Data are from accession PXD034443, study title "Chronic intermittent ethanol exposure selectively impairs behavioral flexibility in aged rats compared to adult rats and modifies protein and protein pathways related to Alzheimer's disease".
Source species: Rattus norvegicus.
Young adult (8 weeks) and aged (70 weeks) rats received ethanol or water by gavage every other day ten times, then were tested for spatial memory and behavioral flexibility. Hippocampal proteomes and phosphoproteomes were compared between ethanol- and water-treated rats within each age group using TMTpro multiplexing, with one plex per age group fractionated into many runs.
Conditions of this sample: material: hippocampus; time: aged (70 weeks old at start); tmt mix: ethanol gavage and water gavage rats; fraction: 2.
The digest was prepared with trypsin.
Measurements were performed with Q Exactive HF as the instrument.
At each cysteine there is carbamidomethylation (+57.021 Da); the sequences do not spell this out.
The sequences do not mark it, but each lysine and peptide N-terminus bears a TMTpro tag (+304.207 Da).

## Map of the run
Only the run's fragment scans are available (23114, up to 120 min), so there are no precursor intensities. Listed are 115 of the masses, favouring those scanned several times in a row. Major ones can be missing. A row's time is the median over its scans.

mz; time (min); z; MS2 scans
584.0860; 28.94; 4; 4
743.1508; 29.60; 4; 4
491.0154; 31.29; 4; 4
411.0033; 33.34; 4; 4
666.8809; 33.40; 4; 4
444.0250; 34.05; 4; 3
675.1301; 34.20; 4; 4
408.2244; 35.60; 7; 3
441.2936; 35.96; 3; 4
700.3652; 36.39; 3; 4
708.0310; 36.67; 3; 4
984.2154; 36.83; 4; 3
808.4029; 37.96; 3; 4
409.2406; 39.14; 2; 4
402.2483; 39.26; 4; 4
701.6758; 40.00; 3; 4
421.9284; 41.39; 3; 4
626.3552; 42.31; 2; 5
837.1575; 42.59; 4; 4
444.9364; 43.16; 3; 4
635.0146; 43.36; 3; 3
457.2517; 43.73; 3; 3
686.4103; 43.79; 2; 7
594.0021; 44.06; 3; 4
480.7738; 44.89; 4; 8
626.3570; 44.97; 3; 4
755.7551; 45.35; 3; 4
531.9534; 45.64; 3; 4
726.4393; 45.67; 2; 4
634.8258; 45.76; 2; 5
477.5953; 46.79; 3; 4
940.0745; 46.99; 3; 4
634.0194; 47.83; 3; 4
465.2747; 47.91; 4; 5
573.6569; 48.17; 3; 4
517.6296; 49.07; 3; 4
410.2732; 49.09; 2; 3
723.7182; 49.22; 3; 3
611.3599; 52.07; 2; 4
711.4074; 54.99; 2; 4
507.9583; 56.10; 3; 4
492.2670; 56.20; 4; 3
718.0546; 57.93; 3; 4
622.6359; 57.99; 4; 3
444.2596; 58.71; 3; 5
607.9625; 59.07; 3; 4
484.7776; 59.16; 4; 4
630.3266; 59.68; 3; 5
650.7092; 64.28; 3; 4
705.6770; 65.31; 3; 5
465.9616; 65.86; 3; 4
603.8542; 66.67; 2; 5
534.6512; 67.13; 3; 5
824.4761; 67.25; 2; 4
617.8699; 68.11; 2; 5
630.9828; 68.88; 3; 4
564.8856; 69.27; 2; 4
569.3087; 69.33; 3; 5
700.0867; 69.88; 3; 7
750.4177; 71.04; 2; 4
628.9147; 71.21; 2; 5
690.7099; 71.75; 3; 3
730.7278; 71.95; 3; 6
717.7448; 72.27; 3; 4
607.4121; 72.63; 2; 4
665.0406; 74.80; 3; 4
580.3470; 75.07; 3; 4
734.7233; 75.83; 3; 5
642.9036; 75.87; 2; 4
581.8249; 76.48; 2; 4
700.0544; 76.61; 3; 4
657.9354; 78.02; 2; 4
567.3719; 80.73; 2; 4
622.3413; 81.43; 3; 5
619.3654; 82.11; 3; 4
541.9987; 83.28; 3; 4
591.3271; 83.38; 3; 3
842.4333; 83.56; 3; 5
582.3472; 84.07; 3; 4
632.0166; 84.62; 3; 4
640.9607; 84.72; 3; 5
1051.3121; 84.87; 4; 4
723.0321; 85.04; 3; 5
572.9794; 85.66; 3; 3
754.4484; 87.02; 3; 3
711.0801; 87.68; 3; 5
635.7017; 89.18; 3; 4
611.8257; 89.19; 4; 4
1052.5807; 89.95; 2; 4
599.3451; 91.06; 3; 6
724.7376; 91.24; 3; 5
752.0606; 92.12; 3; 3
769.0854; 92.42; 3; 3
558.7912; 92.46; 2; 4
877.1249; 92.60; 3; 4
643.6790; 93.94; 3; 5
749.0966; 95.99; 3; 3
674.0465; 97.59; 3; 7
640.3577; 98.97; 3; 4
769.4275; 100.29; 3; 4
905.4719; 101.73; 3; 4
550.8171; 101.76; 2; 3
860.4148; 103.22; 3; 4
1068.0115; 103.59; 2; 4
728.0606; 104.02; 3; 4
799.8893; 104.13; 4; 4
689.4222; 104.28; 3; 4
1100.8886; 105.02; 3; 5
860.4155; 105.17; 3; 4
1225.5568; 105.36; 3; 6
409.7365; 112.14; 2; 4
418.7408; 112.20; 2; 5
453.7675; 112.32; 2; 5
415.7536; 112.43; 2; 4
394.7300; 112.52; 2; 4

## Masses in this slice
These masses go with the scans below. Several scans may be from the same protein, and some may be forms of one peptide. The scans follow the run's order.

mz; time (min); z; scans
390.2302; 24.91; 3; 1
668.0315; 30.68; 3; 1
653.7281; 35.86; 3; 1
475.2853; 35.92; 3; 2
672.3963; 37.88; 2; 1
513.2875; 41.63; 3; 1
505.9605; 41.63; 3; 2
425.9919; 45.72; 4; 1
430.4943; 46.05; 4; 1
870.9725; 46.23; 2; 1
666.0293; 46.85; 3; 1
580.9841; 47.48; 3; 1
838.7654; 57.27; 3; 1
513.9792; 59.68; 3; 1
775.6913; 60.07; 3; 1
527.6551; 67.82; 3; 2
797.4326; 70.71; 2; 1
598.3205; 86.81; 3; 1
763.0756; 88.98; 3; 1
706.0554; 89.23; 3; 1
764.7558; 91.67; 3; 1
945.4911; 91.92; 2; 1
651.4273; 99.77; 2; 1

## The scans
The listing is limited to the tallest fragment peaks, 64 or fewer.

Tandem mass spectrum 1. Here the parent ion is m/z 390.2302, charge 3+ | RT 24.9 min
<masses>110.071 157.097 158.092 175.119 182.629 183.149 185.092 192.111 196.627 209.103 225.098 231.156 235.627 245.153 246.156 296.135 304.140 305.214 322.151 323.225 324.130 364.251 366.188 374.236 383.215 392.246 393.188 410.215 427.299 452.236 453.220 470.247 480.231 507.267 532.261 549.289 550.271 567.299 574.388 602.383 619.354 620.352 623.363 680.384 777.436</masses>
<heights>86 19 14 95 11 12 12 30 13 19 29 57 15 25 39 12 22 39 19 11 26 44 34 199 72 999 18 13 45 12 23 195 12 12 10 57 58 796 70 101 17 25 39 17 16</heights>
Ions assigned: 175.12 [y1 +R] | 246.16 [y2 +A] | 383.22 [y3 +H] | 192.11 [y3^2] | 470.25 [y4 +S] | 235.63 [y4^2] | 567.30 [y5 +P] | 680.38 [y6 +L] | 777.44 [y7 +P] | 392.25 [b1 +S] | 602.38 [b3 +PL] | 158.09 [y1-NH3] | 366.19 [y3-NH3] | 452.24 [y4-H2O] | 453.22 [y4-NH3] | 549.29 [y5-H2O] | 550.27 [y5-NH3] | 364.25 [a1] | 574.39 [a3] | 157.10 [int PS-CO] | 185.09 [int PS] | 209.10 [int HA] | 225.10 [int SH] | 296.14 [int SHA] | 304.14 [int PSH-H2O] | 322.15 [int PSH] | 393.19 [int PSHA] | 110.07 [Imm-H] | 305.21 [cleaved tag]
Top hit: SPLPSHAR
Certainty: almost certain

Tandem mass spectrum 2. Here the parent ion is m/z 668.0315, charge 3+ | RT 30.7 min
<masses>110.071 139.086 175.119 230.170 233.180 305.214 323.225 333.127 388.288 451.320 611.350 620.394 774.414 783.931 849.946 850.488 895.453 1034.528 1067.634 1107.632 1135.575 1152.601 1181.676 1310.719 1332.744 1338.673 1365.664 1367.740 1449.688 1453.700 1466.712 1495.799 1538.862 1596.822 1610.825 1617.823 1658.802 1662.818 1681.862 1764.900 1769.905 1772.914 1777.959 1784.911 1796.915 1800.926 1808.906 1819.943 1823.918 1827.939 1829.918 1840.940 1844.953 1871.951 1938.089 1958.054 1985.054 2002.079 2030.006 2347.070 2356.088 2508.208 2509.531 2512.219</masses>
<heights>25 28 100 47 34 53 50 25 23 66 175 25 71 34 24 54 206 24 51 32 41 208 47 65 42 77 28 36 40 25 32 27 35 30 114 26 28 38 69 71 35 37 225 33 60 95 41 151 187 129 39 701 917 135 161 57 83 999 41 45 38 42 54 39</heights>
Ions assigned: 175.12 [y1 +R] | 895.45 [y7] | 1152.60 [y9 +TR] | 1596.82 [y13] | 620.39 [b3 +TLT] | 850.49 [b5 +TE] | 1107.63 [b7 +TR] | 1332.74 [b9 +PQ] | 783.93 [b11^2 +PH] | 1034.53 [y8-NH3] | 1135.58 [y9-NH3] | 1365.66 [y11-NH3] | 1466.71 [y12-NH3] | 2002.08 [p] | 110.07 [Imm-H] | 305.21 [cleaved tag]
Top hit: TLTTETRPQPHFNR
Certainty: almost certain

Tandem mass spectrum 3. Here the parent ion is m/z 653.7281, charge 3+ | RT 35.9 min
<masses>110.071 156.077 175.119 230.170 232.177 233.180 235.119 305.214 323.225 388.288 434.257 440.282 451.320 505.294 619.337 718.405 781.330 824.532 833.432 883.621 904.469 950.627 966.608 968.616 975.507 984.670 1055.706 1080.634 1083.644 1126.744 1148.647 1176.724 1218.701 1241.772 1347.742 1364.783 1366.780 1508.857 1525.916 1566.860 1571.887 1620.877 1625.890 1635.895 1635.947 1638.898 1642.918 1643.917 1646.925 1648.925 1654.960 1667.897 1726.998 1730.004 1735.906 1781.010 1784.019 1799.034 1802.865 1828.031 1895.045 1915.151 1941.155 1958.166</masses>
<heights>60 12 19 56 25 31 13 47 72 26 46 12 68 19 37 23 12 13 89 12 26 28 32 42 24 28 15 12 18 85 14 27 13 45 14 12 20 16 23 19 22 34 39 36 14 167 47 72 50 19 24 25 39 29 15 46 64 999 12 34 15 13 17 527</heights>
Ions assigned: 451.32 [y1 +K] | 883.62 [y2 +K] | 984.67 [y3 +T] | 1055.71 [y4 +A] | 1126.74 [y5 +A] | 1241.77 [y6 +D] | 1525.92 [y9 +ANV] | 434.26 [b1 +E] | 505.29 [b2 +A] | 619.34 [b3 +N] | 718.41 [b4 +V] | 833.43 [b5 +D] | 904.47 [b6 +A] | 975.51 [b7 +A] | 1508.86 [b9 +TK] | 305.21 [cleaved tag]
Top hit: EANVDAATKK
Certainty: almost certain

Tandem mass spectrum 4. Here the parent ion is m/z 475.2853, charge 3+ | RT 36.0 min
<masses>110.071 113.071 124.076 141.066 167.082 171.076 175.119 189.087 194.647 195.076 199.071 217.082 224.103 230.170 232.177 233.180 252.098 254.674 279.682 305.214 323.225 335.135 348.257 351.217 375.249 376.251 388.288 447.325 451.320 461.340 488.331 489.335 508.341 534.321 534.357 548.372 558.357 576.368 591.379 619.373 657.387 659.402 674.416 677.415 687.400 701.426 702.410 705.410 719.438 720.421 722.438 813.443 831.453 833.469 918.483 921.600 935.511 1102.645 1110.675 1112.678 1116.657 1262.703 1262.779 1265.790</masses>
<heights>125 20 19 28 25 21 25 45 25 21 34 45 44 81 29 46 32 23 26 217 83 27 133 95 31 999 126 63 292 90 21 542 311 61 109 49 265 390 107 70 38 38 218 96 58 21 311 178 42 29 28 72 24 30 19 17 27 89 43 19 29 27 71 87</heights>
Ions assigned: 451.32 [y1 +K] | 508.34 [y2 +G] | 254.67 [y2^2] | 591.38 [y3 +T(-h2o)] | 719.44 [y4 +Q] | 935.51 [y6 +SE] | 376.25 [b1 +A] | 489.34 [b2 +I] | 576.37 [b3 +S] | 705.41 [b4 +E] | 833.47 [b5 +Q] | 701.43 [y4-H2O] | 702.41 [y4-NH3] | 351.22 [y4-H2O^2] | 831.45 [y5-NH3] | 918.48 [y6-NH3] | 558.36 [b3-H2O] | 687.40 [b4-H2O] | 348.26 [a1] | 461.34 [a2] | 548.37 [a3] | 677.42 [a4] | 113.07 [int T(-h2o)G-CO] | 141.07 [int T(-h2o)G] | 189.09 [int SE-CO] | 199.07 [int SE-H2O] | 217.08 [int SE] | 305.21 [cleaved tag]
Top hit: AISEQT(-h2o)GK
Certainty: highly likely

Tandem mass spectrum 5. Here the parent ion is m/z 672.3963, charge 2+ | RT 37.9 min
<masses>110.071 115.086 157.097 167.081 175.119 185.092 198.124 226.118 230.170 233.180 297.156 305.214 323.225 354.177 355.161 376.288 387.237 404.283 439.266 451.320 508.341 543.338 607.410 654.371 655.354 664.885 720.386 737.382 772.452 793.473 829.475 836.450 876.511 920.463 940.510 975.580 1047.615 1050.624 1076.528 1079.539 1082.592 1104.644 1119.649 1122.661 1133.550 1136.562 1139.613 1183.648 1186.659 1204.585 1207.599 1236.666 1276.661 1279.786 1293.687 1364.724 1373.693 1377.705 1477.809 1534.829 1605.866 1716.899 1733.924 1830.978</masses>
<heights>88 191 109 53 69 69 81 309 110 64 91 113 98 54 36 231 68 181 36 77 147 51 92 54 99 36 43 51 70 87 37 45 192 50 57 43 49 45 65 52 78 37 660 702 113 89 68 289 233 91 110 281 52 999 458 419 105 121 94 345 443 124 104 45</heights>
Ions assigned: 451.32 [y1 +K] | 508.34 [y2 +G] | 607.41 [y3 +V] | 793.47 [y5 +GE] | 940.51 [y6 +M(ox)] | 404.28 [b1 +V] | 737.38 [b4 +M(ox)GE] | 836.45 [b5 +V] | 876.51 [y6-CH4SO] | 772.45 [b5-CH4SO] | 829.48 [b6-CH4SO] | 376.29 [a1] | 305.21 [cleaved tag]
Top hit: VM(ox)GEVGK
Certainty: highly likely

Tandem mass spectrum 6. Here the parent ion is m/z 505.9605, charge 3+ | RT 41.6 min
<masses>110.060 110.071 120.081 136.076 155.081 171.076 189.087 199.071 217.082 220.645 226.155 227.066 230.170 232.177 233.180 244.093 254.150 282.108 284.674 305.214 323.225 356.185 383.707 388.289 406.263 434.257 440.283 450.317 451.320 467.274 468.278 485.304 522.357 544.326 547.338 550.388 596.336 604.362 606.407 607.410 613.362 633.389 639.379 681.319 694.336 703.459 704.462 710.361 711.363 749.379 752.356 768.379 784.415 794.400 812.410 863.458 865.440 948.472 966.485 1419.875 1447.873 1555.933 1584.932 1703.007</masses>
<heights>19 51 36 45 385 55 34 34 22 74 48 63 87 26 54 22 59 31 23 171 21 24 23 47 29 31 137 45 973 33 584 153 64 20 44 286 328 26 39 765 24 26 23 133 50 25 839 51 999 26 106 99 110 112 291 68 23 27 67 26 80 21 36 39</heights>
Ions assigned: 451.32 [y1 +K] | 550.39 [y2 +V] | 607.41 [y3 +G] | 704.46 [y4 +P] | 468.28 [b1 +Y] | 596.34 [b2 +Q] | 711.36 [b3 +D] | 812.41 [b4 +T] | 966.49 [b6 +PG] | 694.34 [b3-NH3] | 794.40 [b4-H2O] | 948.47 [b6-H2O] | 440.28 [a1] | 784.42 [a4] | 155.08 [int PG] | 189.09 [int DT-CO] | 199.07 [int DT-H2O] | 217.08 [int DT] | 244.09 [int QD] | 254.15 [int PGV] | 136.08 [Imm-Y] | 305.21 [cleaved tag]
Top hit: YQDTPGVK
Certainty: almost certain

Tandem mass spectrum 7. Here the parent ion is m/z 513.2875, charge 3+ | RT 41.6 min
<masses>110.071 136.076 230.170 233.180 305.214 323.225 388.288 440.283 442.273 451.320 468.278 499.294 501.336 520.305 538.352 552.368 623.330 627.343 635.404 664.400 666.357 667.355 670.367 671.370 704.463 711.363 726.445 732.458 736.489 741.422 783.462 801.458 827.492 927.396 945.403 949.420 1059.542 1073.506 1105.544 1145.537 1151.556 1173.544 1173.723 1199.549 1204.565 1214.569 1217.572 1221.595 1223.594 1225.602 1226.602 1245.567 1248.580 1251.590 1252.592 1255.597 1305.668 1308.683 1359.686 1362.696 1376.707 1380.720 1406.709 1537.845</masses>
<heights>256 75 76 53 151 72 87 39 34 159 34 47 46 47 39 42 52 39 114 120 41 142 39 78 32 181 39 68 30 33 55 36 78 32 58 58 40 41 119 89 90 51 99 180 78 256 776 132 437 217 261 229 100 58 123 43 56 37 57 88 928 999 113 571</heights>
Ions assigned: none made
Top hit: no confident match

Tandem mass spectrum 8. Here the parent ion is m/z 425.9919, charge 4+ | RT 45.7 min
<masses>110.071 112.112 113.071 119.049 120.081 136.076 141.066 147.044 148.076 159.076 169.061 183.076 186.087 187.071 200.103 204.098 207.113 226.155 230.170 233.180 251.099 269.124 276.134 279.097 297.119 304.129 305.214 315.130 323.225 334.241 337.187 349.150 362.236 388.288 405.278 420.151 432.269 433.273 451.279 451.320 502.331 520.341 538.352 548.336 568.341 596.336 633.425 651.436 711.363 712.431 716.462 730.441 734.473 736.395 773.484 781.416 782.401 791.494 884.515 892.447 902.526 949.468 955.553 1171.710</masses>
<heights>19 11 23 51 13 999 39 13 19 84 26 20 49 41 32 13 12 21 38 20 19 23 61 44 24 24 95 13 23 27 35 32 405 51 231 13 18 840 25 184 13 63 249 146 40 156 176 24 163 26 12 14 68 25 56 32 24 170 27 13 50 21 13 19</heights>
Ions assigned: 451.32 [y1 +K] | 538.35 [y2 +S] | 651.44 [y3 +L] | 734.47 [y4 +T(-h2o)] | 791.49 [y5 +G] | 362.24 [b1 +G] | 433.27 [b2 +A] | 596.34 [b3 +Y] | 711.36 [b4 +D] | 782.40 [b5 +A] | 520.34 [y2-H2O] | 633.43 [y3-H2O] | 716.46 [y4-H2O] | 773.48 [y5-H2O] | 902.53 [y6-NH3] | 451.28 [y6-H2O^2] | 892.45 [b6-H2O] | 949.47 [b7-H2O] | 334.24 [a1] | 405.28 [a2] | 568.34 [a3] | 113.07 [int GT(-h2o)-CO] | 141.07 [int GT(-h2o)] | 159.08 [int DA-CO] | 186.09 [int QG] | 187.07 [int DA] | 200.10 [int AQ] | 269.12 [int QGT(-h2o)] | 279.10 [int YD] | 315.13 [int DAQ] | 136.08 [Imm-Y] | 305.21 [cleaved tag]
Top hit: GAYDAQGT(-h2o)LSK
Certainty: more likely than not
Next best: GAYDAQGTLS(-h2o)K [less likely]
The site of the modification is ambiguous.

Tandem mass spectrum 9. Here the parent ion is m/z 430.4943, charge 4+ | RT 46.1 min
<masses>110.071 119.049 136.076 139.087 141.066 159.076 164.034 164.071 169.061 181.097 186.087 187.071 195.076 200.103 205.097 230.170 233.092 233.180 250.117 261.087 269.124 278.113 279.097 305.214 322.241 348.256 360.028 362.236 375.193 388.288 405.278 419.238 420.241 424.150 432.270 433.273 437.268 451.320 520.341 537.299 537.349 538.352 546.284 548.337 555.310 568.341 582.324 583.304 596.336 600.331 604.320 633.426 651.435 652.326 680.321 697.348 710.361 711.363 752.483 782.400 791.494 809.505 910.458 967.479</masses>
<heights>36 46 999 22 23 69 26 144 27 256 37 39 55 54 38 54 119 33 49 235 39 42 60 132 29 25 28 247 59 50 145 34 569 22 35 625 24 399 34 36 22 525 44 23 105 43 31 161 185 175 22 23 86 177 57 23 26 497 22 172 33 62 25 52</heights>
Ions assigned: 451.32 [y1 +K] | 538.35 [y2 +S] | 651.44 [y3 +L] | 752.48 [y4 +T] | 809.51 [y5 +G] | 362.24 [b1 +G] | 433.27 [b2 +A] | 596.34 [b3 +Y] | 711.36 [b4 +D] | 782.40 [b5 +A] | 910.46 [b6 +Q] | 967.48 [b7 +G] | 520.34 [y2-H2O] | 633.43 [y3-H2O] | 791.49 [y5-H2O] | 405.28 [a2] | 568.34 [a3] | 141.07 [int GT-H2O] | 159.08 [int GT] | 186.09 [int QG] | 187.07 [int DA] | 200.10 [int AQ] | 279.10 [int YD] | 136.08 [Imm-Y] | 305.21 [cleaved tag]
Top hit: GAYDAQGTLSK
Certainty: almost certain

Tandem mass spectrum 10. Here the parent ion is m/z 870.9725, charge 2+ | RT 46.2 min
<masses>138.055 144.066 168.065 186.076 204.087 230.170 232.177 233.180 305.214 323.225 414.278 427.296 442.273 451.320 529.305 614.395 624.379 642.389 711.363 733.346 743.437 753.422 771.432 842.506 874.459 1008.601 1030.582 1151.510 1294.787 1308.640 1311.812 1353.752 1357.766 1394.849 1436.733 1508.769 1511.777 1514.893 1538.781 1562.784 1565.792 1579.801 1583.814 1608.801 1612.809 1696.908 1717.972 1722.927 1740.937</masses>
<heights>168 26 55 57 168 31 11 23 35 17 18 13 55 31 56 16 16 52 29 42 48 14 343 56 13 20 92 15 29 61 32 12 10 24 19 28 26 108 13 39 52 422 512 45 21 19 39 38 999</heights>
Ions assigned: none made
Top hit: unknown

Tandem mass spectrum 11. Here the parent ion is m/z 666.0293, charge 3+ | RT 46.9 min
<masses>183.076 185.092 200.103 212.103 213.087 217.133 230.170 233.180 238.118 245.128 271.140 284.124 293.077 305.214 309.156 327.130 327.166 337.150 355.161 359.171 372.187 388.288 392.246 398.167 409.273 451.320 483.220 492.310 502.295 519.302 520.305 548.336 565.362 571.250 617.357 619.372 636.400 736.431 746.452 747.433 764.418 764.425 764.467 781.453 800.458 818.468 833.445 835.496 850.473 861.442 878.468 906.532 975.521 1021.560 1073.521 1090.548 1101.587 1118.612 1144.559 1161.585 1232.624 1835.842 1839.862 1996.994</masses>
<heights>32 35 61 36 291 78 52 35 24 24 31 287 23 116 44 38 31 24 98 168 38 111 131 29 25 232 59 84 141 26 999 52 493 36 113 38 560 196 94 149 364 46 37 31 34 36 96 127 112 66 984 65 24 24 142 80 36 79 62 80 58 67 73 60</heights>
Ions assigned: 451.32 [y1 +K] | 565.36 [y2 +N] | 636.40 [y3 +A] | 835.50 [y5 +AQ] | 906.53 [y6 +A] | 1021.56 [y7 +D] | 1118.61 [y8 +P] | 392.25 [b1 +S] | 520.31 [b2 +Q] | 617.36 [b3 +P] | 764.43 [b4 +F] | 878.47 [b5 +N] | 975.52 [b6 +P] | 1090.55 [b7 +D] | 1161.59 [b8 +A] | 1232.62 [b9 +A] | 548.34 [y2-NH3] | 619.37 [y3-NH3] | 746.45 [y4-H2O] | 747.43 [y4-NH3] | 818.47 [y5-NH3] | 1101.59 [y8-NH3] | 502.30 [b2-H2O] | 861.44 [b5-NH3] | 1073.52 [b7-NH3] | 1144.56 [b8-NH3] | 492.31 [a2] | 736.43 [a4] | 850.47 [a5] | 185.09 [int PD-CO] | 200.10 [int AQ] | 212.10 [int NP] | 213.09 [int PD] | 217.13 [int PF-CO] | 245.13 [int PF] | 271.14 [int AAQ] | 284.12 [int PDA] | 327.13 [int NPD] | 355.16 [int PDAA] | 359.17 [int PFN] | 398.17 [int NPDA] | 483.22 [int PDAAQ] | 571.25 [int PFNPD] | 305.21 [cleaved tag]
Top hit: SQPFNPDAAQANK
Certainty: almost certain

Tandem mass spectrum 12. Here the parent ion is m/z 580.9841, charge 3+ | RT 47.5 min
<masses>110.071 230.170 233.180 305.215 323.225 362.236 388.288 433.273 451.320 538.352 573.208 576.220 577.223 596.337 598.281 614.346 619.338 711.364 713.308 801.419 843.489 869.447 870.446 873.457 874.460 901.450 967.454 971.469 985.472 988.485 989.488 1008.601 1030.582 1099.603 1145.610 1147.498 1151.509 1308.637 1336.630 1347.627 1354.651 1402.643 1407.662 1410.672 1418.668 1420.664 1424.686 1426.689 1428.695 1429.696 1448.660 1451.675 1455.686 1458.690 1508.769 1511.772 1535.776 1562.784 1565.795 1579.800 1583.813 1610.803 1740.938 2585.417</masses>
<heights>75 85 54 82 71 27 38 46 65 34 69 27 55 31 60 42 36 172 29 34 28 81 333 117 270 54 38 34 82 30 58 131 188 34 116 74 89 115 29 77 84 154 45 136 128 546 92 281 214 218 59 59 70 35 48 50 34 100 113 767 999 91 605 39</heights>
Ions assigned: 451.32 [y1 +K] | 538.35 [y2 +S] | 1008.60 [y7] | 1145.61 [y8 +D(na)] | 362.24 [b1 +G] | 433.27 [b2 +A] | 596.34 [b3 +Y] | 1740.94 [p] | 305.22 [cleaved tag]
Top hit: GAYDAQGTLSK + a sodium ion in place of a proton (+21.982 Da) (site open)
Certainty: about even

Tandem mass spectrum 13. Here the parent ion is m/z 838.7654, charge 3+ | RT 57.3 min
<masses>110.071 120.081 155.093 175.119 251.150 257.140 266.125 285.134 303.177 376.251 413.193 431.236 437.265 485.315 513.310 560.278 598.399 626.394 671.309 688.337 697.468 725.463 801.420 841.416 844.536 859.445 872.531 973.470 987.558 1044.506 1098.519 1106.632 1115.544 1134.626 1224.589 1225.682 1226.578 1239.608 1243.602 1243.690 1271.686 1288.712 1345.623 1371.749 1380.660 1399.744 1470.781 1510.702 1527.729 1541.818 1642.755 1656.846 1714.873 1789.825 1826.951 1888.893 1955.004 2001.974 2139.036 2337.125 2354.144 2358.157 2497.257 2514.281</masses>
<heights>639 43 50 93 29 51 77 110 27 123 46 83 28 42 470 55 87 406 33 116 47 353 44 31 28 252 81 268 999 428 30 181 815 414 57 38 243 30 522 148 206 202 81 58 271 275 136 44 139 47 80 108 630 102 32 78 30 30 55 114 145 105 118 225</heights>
Ions assigned: 175.12 [y1 +R] | 303.18 [y2 +Q] | 431.24 [y3 +Q] | 560.28 [y4 +E] | 688.34 [y5 +Q] | 801.42 [y6 +I] | 973.47 [y8 +DG] | 1044.51 [y9 +A] | 1115.54 [y10 +A] | 1243.60 [y11 +Q] | 1380.66 [y12 +H] | 1527.73 [y13 +F] | 1642.76 [y14 +D] | 1789.83 [y15 +F] | 1888.89 [y16 +V] | 2001.97 [y17 +I] | 2139.04 [y18 +H] | 376.25 [b1 +A] | 513.31 [b2 +H] | 626.39 [b3 +I] | 725.46 [b4 +V] | 872.53 [b5 +F] | 987.56 [b6 +D] | 1134.63 [b7 +F] | 1271.69 [b8 +H] | 1399.74 [b9 +Q] | 1470.78 [b10 +A] | 1541.82 [b11 +A] | 1656.85 [b12 +D] | 1826.95 [b14 +GI] | 1955.00 [b15 +Q] | 671.31 [y5-NH3] | 841.42 [y7-NH3] | 1098.52 [y10-NH3] | 1226.58 [y11-NH3] | 1510.70 [y13-NH3] | 485.32 [a2] | 598.40 [a3] | 697.47 [a4] | 844.54 [a5] | 1106.63 [a7] | 1243.69 [a8] | 1371.75 [a9] | 2514.28 [p] | 251.15 [int HI] | 257.14 [int FH-CO] | 266.13 [int HQ] | 285.13 [int FH] | 413.19 [int FHQ] | 110.07 [Imm-H] | 120.08 [Imm-F]
Top hit: AHIVFDFHQAADGIQEQQR
Certainty: almost certain

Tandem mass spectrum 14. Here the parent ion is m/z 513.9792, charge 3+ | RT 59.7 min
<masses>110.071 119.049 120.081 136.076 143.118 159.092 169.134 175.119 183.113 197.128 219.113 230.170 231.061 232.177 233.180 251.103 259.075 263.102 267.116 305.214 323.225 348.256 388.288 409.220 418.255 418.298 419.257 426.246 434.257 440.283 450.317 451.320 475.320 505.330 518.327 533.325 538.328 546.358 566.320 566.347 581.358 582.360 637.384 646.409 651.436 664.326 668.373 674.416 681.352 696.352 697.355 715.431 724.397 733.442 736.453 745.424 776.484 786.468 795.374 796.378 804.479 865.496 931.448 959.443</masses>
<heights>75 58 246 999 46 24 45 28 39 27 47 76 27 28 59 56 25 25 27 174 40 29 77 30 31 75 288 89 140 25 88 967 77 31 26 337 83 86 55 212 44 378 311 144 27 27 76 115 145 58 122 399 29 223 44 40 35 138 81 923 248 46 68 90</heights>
Ions assigned: 451.32 [y1 +K] | 566.35 [y2 +D] | 637.38 [y3 +A] | 736.45 [y4 +V] | 434.26 [b1 +E] | 533.33 [b2 +V] | 646.41 [b3 +I] | 733.44 [b4 +S] | 804.48 [b5 +A] | 715.43 [b4-H2O] | 786.47 [b5-H2O] | 505.33 [a2] | 776.48 [a5] | 305.21 [cleaved tag]
Top hit: EVISAVADK
Certainty: almost certain
Further peaks fit a co-eluting peptide: NFDDYMK, charge 3, m/z 514.27; its peaks: 582.36 [y2] | 681.35 [b3] | 745.42 [y3] | 796.38 [b4] | 959.44 [b5]

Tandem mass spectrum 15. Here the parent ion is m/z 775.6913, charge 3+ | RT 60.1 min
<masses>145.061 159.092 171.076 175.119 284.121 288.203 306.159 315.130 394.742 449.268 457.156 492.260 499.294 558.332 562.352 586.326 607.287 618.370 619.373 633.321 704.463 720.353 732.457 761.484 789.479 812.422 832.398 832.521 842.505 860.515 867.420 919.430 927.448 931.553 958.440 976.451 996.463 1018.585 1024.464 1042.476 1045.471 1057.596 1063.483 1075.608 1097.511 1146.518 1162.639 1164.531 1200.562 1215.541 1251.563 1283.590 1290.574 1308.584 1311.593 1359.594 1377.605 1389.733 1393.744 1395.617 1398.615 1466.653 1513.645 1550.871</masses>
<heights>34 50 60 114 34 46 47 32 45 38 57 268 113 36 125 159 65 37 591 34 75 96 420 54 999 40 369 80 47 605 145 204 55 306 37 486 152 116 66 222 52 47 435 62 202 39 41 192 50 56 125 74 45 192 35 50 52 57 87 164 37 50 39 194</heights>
Ions assigned: 175.12 [y1 +R] | 288.20 [y2 +I] | 633.32 [y5 +SEE] | 720.35 [y6 +S] | 867.42 [y7 +F] | 996.46 [y8 +E] | 1097.51 [y9 +T] | 1283.59 [y10 +W] | 1398.62 [y11 +D] | 1513.65 [y12 +D] | 499.29 [b2 +GH] | 586.33 [b3 +S] | 812.42 [b5 +PE] | 927.45 [b6 +D] | 1042.48 [b7 +D] | 1024.46 [b7-H2O] | 1311.59 [b9-H2O] | 558.33 [a3] | 159.09 [Imm-W]
Top hit: GHSPEDDWTEFSSEEIR
Certainty: almost certain
Further peaks fit a co-eluting peptide: SGLGLGAASGSTSGSGPADSVMR, charge 3, m/z 776.06; its peaks: 306.16 [y2] | 449.27 [b2] | 492.26 [y4] | 562.35 [b3] | 607.29 [y5] | 619.37 [b4] | 732.46 [b5] | 789.48 [b6] | 832.40 [y8] | 860.52 [b7] | 919.43 [y9] | 931.55 [b8] | 976.45 [y10] | 1018.59 [b9] | 1063.48 [y11] | 1075.61 [b10] | 1162.64 [b11] | 1164.53 [y12] | 1251.56 [y13] | 1308.58 [y14] | 1395.62 [y15] | 1466.65 [y16]

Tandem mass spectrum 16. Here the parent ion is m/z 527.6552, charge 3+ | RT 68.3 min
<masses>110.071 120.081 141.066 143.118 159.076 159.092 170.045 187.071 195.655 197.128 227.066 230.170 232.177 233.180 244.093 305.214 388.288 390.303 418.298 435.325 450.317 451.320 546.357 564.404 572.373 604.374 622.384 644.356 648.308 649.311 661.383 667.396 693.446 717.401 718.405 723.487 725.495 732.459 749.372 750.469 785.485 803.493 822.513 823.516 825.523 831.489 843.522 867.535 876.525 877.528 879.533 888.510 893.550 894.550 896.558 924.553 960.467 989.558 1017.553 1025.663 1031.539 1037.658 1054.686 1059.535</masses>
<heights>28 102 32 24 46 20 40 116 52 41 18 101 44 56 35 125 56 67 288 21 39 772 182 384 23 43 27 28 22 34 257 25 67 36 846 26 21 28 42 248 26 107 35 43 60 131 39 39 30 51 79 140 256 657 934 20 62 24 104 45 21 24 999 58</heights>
Ions assigned: 451.32 [y1 +K] | 564.40 [y2 +L] | 693.45 [y3 +E] | 750.47 [y4 +G] | 418.30 [b1 +I] | 546.36 [b2 +Q] | 661.38 [b3 +D] | 718.41 [b4 +G] | 831.49 [b5 +L] | 888.51 [b6 +G] | 1017.55 [b7 +E] | 732.46 [y4-H2O] | 644.36 [b3-NH3] | 390.30 [a1] | 803.49 [a5] | 989.56 [a7] | 159.08 [int GE-CO] | 187.07 [int GE] | 244.09 [int QD] | 305.21 [cleaved tag]
Top hit: IQDGLGELK
Certainty: almost certain

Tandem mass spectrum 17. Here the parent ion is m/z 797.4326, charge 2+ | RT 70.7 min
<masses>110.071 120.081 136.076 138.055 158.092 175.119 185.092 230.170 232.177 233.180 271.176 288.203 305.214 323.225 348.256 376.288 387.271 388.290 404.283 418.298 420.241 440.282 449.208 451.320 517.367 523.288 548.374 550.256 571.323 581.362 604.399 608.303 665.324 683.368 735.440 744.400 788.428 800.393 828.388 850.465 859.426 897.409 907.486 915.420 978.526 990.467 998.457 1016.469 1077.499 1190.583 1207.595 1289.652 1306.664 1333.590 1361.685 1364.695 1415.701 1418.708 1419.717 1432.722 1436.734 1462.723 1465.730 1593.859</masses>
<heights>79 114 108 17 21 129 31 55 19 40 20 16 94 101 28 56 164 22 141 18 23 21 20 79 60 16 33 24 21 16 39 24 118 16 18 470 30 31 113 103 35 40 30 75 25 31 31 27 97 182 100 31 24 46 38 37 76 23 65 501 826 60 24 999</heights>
Ions assigned: 175.12 [y1 +R] | 288.20 [y2 +L] | 387.27 [y3 +V] | 744.40 [y8] | 859.43 [y9 +D] | 990.47 [y10 +M] | 1077.50 [y11 +S] | 1190.58 [y12 +L] | 404.28 [b1 +V] | 517.37 [b2 +L] | 604.40 [b3 +S] | 735.44 [b4 +M] | 850.47 [b5 +D] | 907.49 [b6 +G] | 978.53 [b7 +A] | 1207.60 [b10 +GGD] | 1306.66 [b11 +V] | 158.09 [y1-NH3] | 271.18 [y2-NH3] | 376.29 [a1] | 788.43 [p-H2O^2] | 1593.86 [p] | 305.21 [cleaved tag]
Top hit: VLSMDGAGGDVLR
Certainty: almost certain

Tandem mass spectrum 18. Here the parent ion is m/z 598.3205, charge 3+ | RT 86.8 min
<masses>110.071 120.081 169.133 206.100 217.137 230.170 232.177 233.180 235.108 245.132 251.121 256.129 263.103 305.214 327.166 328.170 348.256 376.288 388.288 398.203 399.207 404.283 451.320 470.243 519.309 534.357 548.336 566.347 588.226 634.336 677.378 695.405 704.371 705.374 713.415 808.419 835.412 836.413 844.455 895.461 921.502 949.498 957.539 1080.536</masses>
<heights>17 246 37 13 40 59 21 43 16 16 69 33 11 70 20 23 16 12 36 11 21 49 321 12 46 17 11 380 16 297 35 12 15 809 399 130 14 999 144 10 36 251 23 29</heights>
Ions assigned: 451.32 [y1 +K] | 566.35 [y2 +D] | 713.42 [y3 +F] | 844.46 [y4 +M] | 957.54 [y5 +L] | 404.28 [b1 +V] | 519.31 [b2 +D] | 634.34 [b3 +D] | 705.37 [b4 +A] | 836.41 [b5 +M] | 949.50 [b6 +L] | 1080.54 [b7 +M] | 548.34 [y2-H2O] | 695.41 [y3-H2O] | 376.29 [a1] | 677.38 [a4] | 808.42 [a5] | 921.50 [a6] | 217.14 [int ML-CO] | 235.11 [int FD-CO] | 245.13 [int ML] | 263.10 [int FD] | 120.08 [Imm-F] | 305.21 [cleaved tag]
Top hit: VDDAMLMFDK
Certainty: almost certain

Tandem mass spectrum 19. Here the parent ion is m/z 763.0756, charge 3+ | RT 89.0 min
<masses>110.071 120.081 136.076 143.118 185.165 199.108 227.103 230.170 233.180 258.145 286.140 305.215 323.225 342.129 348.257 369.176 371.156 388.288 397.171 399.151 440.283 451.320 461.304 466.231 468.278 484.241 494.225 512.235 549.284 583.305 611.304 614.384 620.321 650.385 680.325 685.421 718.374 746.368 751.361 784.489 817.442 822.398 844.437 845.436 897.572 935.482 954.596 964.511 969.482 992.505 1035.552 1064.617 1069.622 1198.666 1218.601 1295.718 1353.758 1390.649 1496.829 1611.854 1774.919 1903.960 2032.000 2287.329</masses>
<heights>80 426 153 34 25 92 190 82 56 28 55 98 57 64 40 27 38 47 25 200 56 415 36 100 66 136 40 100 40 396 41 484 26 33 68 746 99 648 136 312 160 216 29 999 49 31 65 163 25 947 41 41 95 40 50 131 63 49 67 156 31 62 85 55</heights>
Ions assigned: 451.32 [y1 +K] | 614.38 [y2 +Y] | 685.42 [y3 +A] | 784.49 [y4 +V] | 897.57 [y5 +L] | 954.60 [y6 +G] | 1069.62 [y7 +N(deam)] | 1198.67 [y8 +E] | 1295.72 [y9 +P] | 468.28 [b1 +Y] | 583.31 [b2 +D] | 746.37 [b3 +Y] | 845.44 [b4 +V] | 992.51 [b5 +F] | 1218.60 [b7 +PE] | 1390.65 [b9 +N(deam)G] | 440.28 [a1] | 718.37 [a3] | 817.44 [a4] | 964.51 [a5] | 199.11 [int PE-CO] | 227.10 [int PE] | 286.14 [int N(deam)GL] | 342.13 [int PEN(deam)] | 399.15 [int PEN(deam)G] | 512.24 [int PEN(deam)GL] | 611.30 [int PEN(deam)GLV] | 120.08 [Imm-F] | 136.08 [Imm-Y] | 305.22 [cleaved tag]
Top hit: YDYVFPEN(deam)GLVAYK
Certainty: almost certain

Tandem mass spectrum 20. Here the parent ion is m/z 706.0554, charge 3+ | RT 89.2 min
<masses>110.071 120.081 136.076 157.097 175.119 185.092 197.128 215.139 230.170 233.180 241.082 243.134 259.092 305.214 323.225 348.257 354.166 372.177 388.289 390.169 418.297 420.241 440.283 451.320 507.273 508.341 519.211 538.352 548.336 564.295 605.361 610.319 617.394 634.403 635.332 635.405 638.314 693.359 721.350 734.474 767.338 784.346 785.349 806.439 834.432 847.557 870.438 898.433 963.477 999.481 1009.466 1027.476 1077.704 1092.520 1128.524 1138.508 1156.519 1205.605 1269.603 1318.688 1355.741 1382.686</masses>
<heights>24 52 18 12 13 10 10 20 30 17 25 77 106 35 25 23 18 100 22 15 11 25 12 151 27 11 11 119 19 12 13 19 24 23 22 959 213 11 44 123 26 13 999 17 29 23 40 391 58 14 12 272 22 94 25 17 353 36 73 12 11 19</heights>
Ions assigned: 451.32 [y1 +K] | 538.35 [y2 +S] | 635.41 [y3 +P] | 734.47 [y4 +V] | 847.56 [y5 +L] | 420.24 [b1 +D] | 507.27 [b2 +S] | 638.31 [b3 +M] | 785.35 [b4 +M(ox)] | 898.43 [b5 +I] | 1027.48 [b6 +E] | 1156.52 [b7 +E] | 1269.60 [b8 +L] | 1382.69 [b9 +L] | 617.39 [y3-H2O] | 721.35 [b4-CH4SO] | 767.34 [b4-H2O] | 834.43 [b5-CH4SO] | 963.48 [b6-CH4SO] | 1009.47 [b6-H2O] | 1092.52 [b7-CH4SO] | 1138.51 [b7-H2O] | 1205.61 [b8-CH4SO] | 1318.69 [b9-CH4SO] | 610.32 [a3] | 870.44 [a5] | 999.48 [a6] | 1128.52 [a7] | 157.10 [int PS-CO] | 185.09 [int PS] | 197.13 [int VP] | 215.14 [int IE-CO] | 241.08 [int EE-H2O] | 243.13 [int IE] | 259.09 [int EE] | 354.17 [int IEE-H2O] | 372.18 [int IEE] | 390.17 [int M(ox)IE] | 519.21 [int M(ox)IEE] | 305.21 [cleaved tag]
Top hit: DSMM(ox)IEELLVPSK
Certainty: almost certain

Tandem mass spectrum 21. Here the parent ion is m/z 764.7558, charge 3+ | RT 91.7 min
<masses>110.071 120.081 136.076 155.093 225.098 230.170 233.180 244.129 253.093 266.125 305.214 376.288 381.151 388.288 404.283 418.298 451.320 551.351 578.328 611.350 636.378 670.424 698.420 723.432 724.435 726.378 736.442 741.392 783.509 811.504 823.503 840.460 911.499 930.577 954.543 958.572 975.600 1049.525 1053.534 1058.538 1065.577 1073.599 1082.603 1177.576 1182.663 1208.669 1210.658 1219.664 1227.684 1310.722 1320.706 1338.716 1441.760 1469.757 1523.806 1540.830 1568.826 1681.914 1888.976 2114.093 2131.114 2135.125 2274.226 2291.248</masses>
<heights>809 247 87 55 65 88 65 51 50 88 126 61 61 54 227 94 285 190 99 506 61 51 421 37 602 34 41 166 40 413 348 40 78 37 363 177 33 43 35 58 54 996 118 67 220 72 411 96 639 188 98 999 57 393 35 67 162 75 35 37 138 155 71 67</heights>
Ions assigned: 451.32 [y1 +K] | 611.35 [y2 +C] | 724.44 [y3 +L] | 823.50 [y4 +V] | 954.54 [y5 +M] | 1082.60 [y6 +Q] | 1219.66 [y7 +H] | 1888.98 [y12] | 404.28 [b1 +V] | 551.35 [b2 +F] | 698.42 [b3 +F] | 811.50 [b4 +L] | 958.57 [b5 +F] | 1073.60 [b6 +D] | 1210.66 [b7 +H] | 1338.72 [b8 +Q] | 1469.76 [b9 +M] | 1568.83 [b10 +V] | 1681.91 [b11 +L] | 1065.58 [y6-NH3] | 1320.71 [b8-H2O] | 726.38 [b9-H2O^2] | 376.29 [a1] | 670.42 [a3] | 783.51 [a4] | 930.58 [a5] | 1182.66 [a7] | 1310.72 [a8] | 1441.76 [a9] | 1540.83 [a10] | 225.10 [int DH-CO] | 253.09 [int DH] | 266.13 [int HQ] | 381.15 [int DHQ] | 110.07 [Imm-H] | 120.08 [Imm-F] | 305.21 [cleaved tag]
Top hit: VFFLFDHQMVLCK
Certainty: almost certain

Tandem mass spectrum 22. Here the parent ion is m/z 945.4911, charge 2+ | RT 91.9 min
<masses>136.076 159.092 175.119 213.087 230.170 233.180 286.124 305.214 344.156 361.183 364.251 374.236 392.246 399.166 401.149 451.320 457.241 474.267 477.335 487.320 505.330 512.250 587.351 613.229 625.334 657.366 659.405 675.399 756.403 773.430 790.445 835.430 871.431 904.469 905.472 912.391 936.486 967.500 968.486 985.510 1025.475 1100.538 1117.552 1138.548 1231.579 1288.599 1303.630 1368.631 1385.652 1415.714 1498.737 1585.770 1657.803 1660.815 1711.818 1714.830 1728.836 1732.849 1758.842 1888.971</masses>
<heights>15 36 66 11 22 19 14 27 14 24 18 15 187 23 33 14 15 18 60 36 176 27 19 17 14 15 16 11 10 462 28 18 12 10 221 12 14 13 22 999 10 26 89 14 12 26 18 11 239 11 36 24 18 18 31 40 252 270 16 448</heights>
Ions assigned: 175.12 [y1 +R] | 361.18 [y3 +GE] | 474.27 [y4 +I] | 587.35 [y5 +L] | 773.43 [y6 +W] | 985.51 [y8 +PD] | 1100.54 [y9 +D] | 1231.58 [y10 +M] | 1288.60 [y11 +G] | 1385.65 [y12 +P] | 1498.74 [y13 +L] | 392.25 [b1 +S] | 505.33 [b2 +L] | 659.41 [b4 +PG] | 790.45 [b5 +M] | 905.47 [b6 +D] | 1117.55 [b8 +PD] | 1303.63 [b9 +W] | 344.16 [y3-NH3] | 457.24 [y4-NH3] | 756.40 [y6-NH3] | 871.43 [y7-NH3] | 967.50 [y8-H2O] | 968.49 [y8-NH3] | 1368.63 [y12-NH3] | 487.32 [b2-H2O] | 364.25 [a1] | 477.34 [a2] | 936.49 [p-H2O^2] | 213.09 [int DP] | 286.12 [int PGM] | 399.17 [int PDW] | 401.15 [int PGMD] | 512.25 [int PDWL] | 613.23 [int PGMDPD] | 625.33 [int PDWLI] | 159.09 [Imm-W] | 305.21 [cleaved tag]
Top hit: SLPGMDPDWLIGER
Certainty: almost certain

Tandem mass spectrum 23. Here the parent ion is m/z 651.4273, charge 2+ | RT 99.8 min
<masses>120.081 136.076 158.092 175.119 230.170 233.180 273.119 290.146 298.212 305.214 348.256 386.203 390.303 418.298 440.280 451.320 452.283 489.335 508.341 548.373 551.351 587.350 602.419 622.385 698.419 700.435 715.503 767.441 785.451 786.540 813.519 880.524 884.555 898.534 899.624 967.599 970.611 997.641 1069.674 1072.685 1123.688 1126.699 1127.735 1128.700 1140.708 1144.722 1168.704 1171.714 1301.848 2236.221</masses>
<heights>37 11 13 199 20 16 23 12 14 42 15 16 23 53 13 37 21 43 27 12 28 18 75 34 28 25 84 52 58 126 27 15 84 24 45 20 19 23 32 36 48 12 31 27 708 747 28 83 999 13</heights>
Ions assigned: 175.12 [y1 +R] | 290.15 [y2 +D] | 587.35 [y5 +ALL] | 700.44 [y6 +L] | 813.52 [y7 +L] | 884.56 [y8 +A] | 418.30 [b1 +L] | 489.34 [b2 +A] | 602.42 [b3 +L] | 715.50 [b4 +L] | 786.54 [b5 +A] | 899.62 [b6 +L] | 1127.74 [b8 +LD] | 158.09 [y1-NH3] | 273.12 [y2-NH3] | 386.20 [y3-NH3] | 390.30 [a1] | 1301.85 [p] | 298.21 [int ALL] | 305.21 [cleaved tag]
Top hit: LALLALLDR
Certainty: almost certain

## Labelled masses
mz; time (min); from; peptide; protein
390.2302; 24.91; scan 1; SPLPSHAR; Mbp
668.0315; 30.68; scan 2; TLTTETRPQPHFNR; Ank3
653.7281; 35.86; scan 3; EANVDAATKK; Ank3
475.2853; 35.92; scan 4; AISEQT(-h2o)GK; Acly
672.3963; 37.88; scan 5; VM(ox)GEVGK; Acly
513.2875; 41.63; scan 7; no label; -
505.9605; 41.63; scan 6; YQDTPGVK; Acly
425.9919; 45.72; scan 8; GAYDAQGT(-h2o)LSK (site uncertain); Mbp
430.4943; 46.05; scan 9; GAYDAQGTLSK; Mbp
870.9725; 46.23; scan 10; no label; -
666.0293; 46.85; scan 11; SQPFNPDAAQANK; Rapgef4
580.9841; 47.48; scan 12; GAYDAQGTLSK plus a sodium ion in place of a proton (+21.982 Da), site not determined (only a guess); Mbp, if the peptide is right
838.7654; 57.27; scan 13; AHIVFDFHQAADGIQEQQR; Adss2
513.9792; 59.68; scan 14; EVISAVADK; Rapgef4
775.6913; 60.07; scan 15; GHSPEDDWTEFSSEEIR; Ank3
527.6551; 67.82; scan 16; IQDGLGELK; Cul1
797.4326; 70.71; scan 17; VLSMDGAGGDVLR; Pcnx3
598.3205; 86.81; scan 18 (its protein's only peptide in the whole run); VDDAMLMFDK; Msi1 (rests on one peptide)
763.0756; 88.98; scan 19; YDYVFPEN(deam)GLVAYK; Pmm2
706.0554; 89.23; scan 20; DSMM(ox)IEELLVPSK; Ank3
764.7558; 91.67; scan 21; VFFLFDHQMVLCK; Arhgef9
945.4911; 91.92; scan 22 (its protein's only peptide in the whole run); SLPGMDPDWLIGER; Sh3glb2 (rests on one peptide)
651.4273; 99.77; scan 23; LALLALLDR; Pcnx3

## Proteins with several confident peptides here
- Scans 1, 8 and 9: 2 peptides of Myelin basic protein (Mbp, P02688). These scans cover residues 68-75 and 167-177 of its 195 residues. Scan 12 may belong here too.
- Scans 2, 3, 15 and 20: 4 peptides of Ankyrin-3 (Ank3, O70511). These scans cover residues 97-106, 941-953, 1858-1871 and 1982-1998 of its 2622 residues.
- Scans 4, 5 and 6: 3 peptides of ATP-citrate synthase (Acly, P16638). These scans cover residues 5-12, 390-396 and 703-710 of its 1100 residues.
- Scans 11 and 14: 2 peptides of Rap guanine nucleotide exchange factor 4 (Rapgef4, Q9Z1C7). These scans cover residues 119-127 and 391-403 of its 436 residues.
- Scans 17 and 23: 2 peptides of Pecanex-like protein (Pcnx3, D3ZSQ1). These scans cover residues 503-515 and 791-799 of its 2041 residues.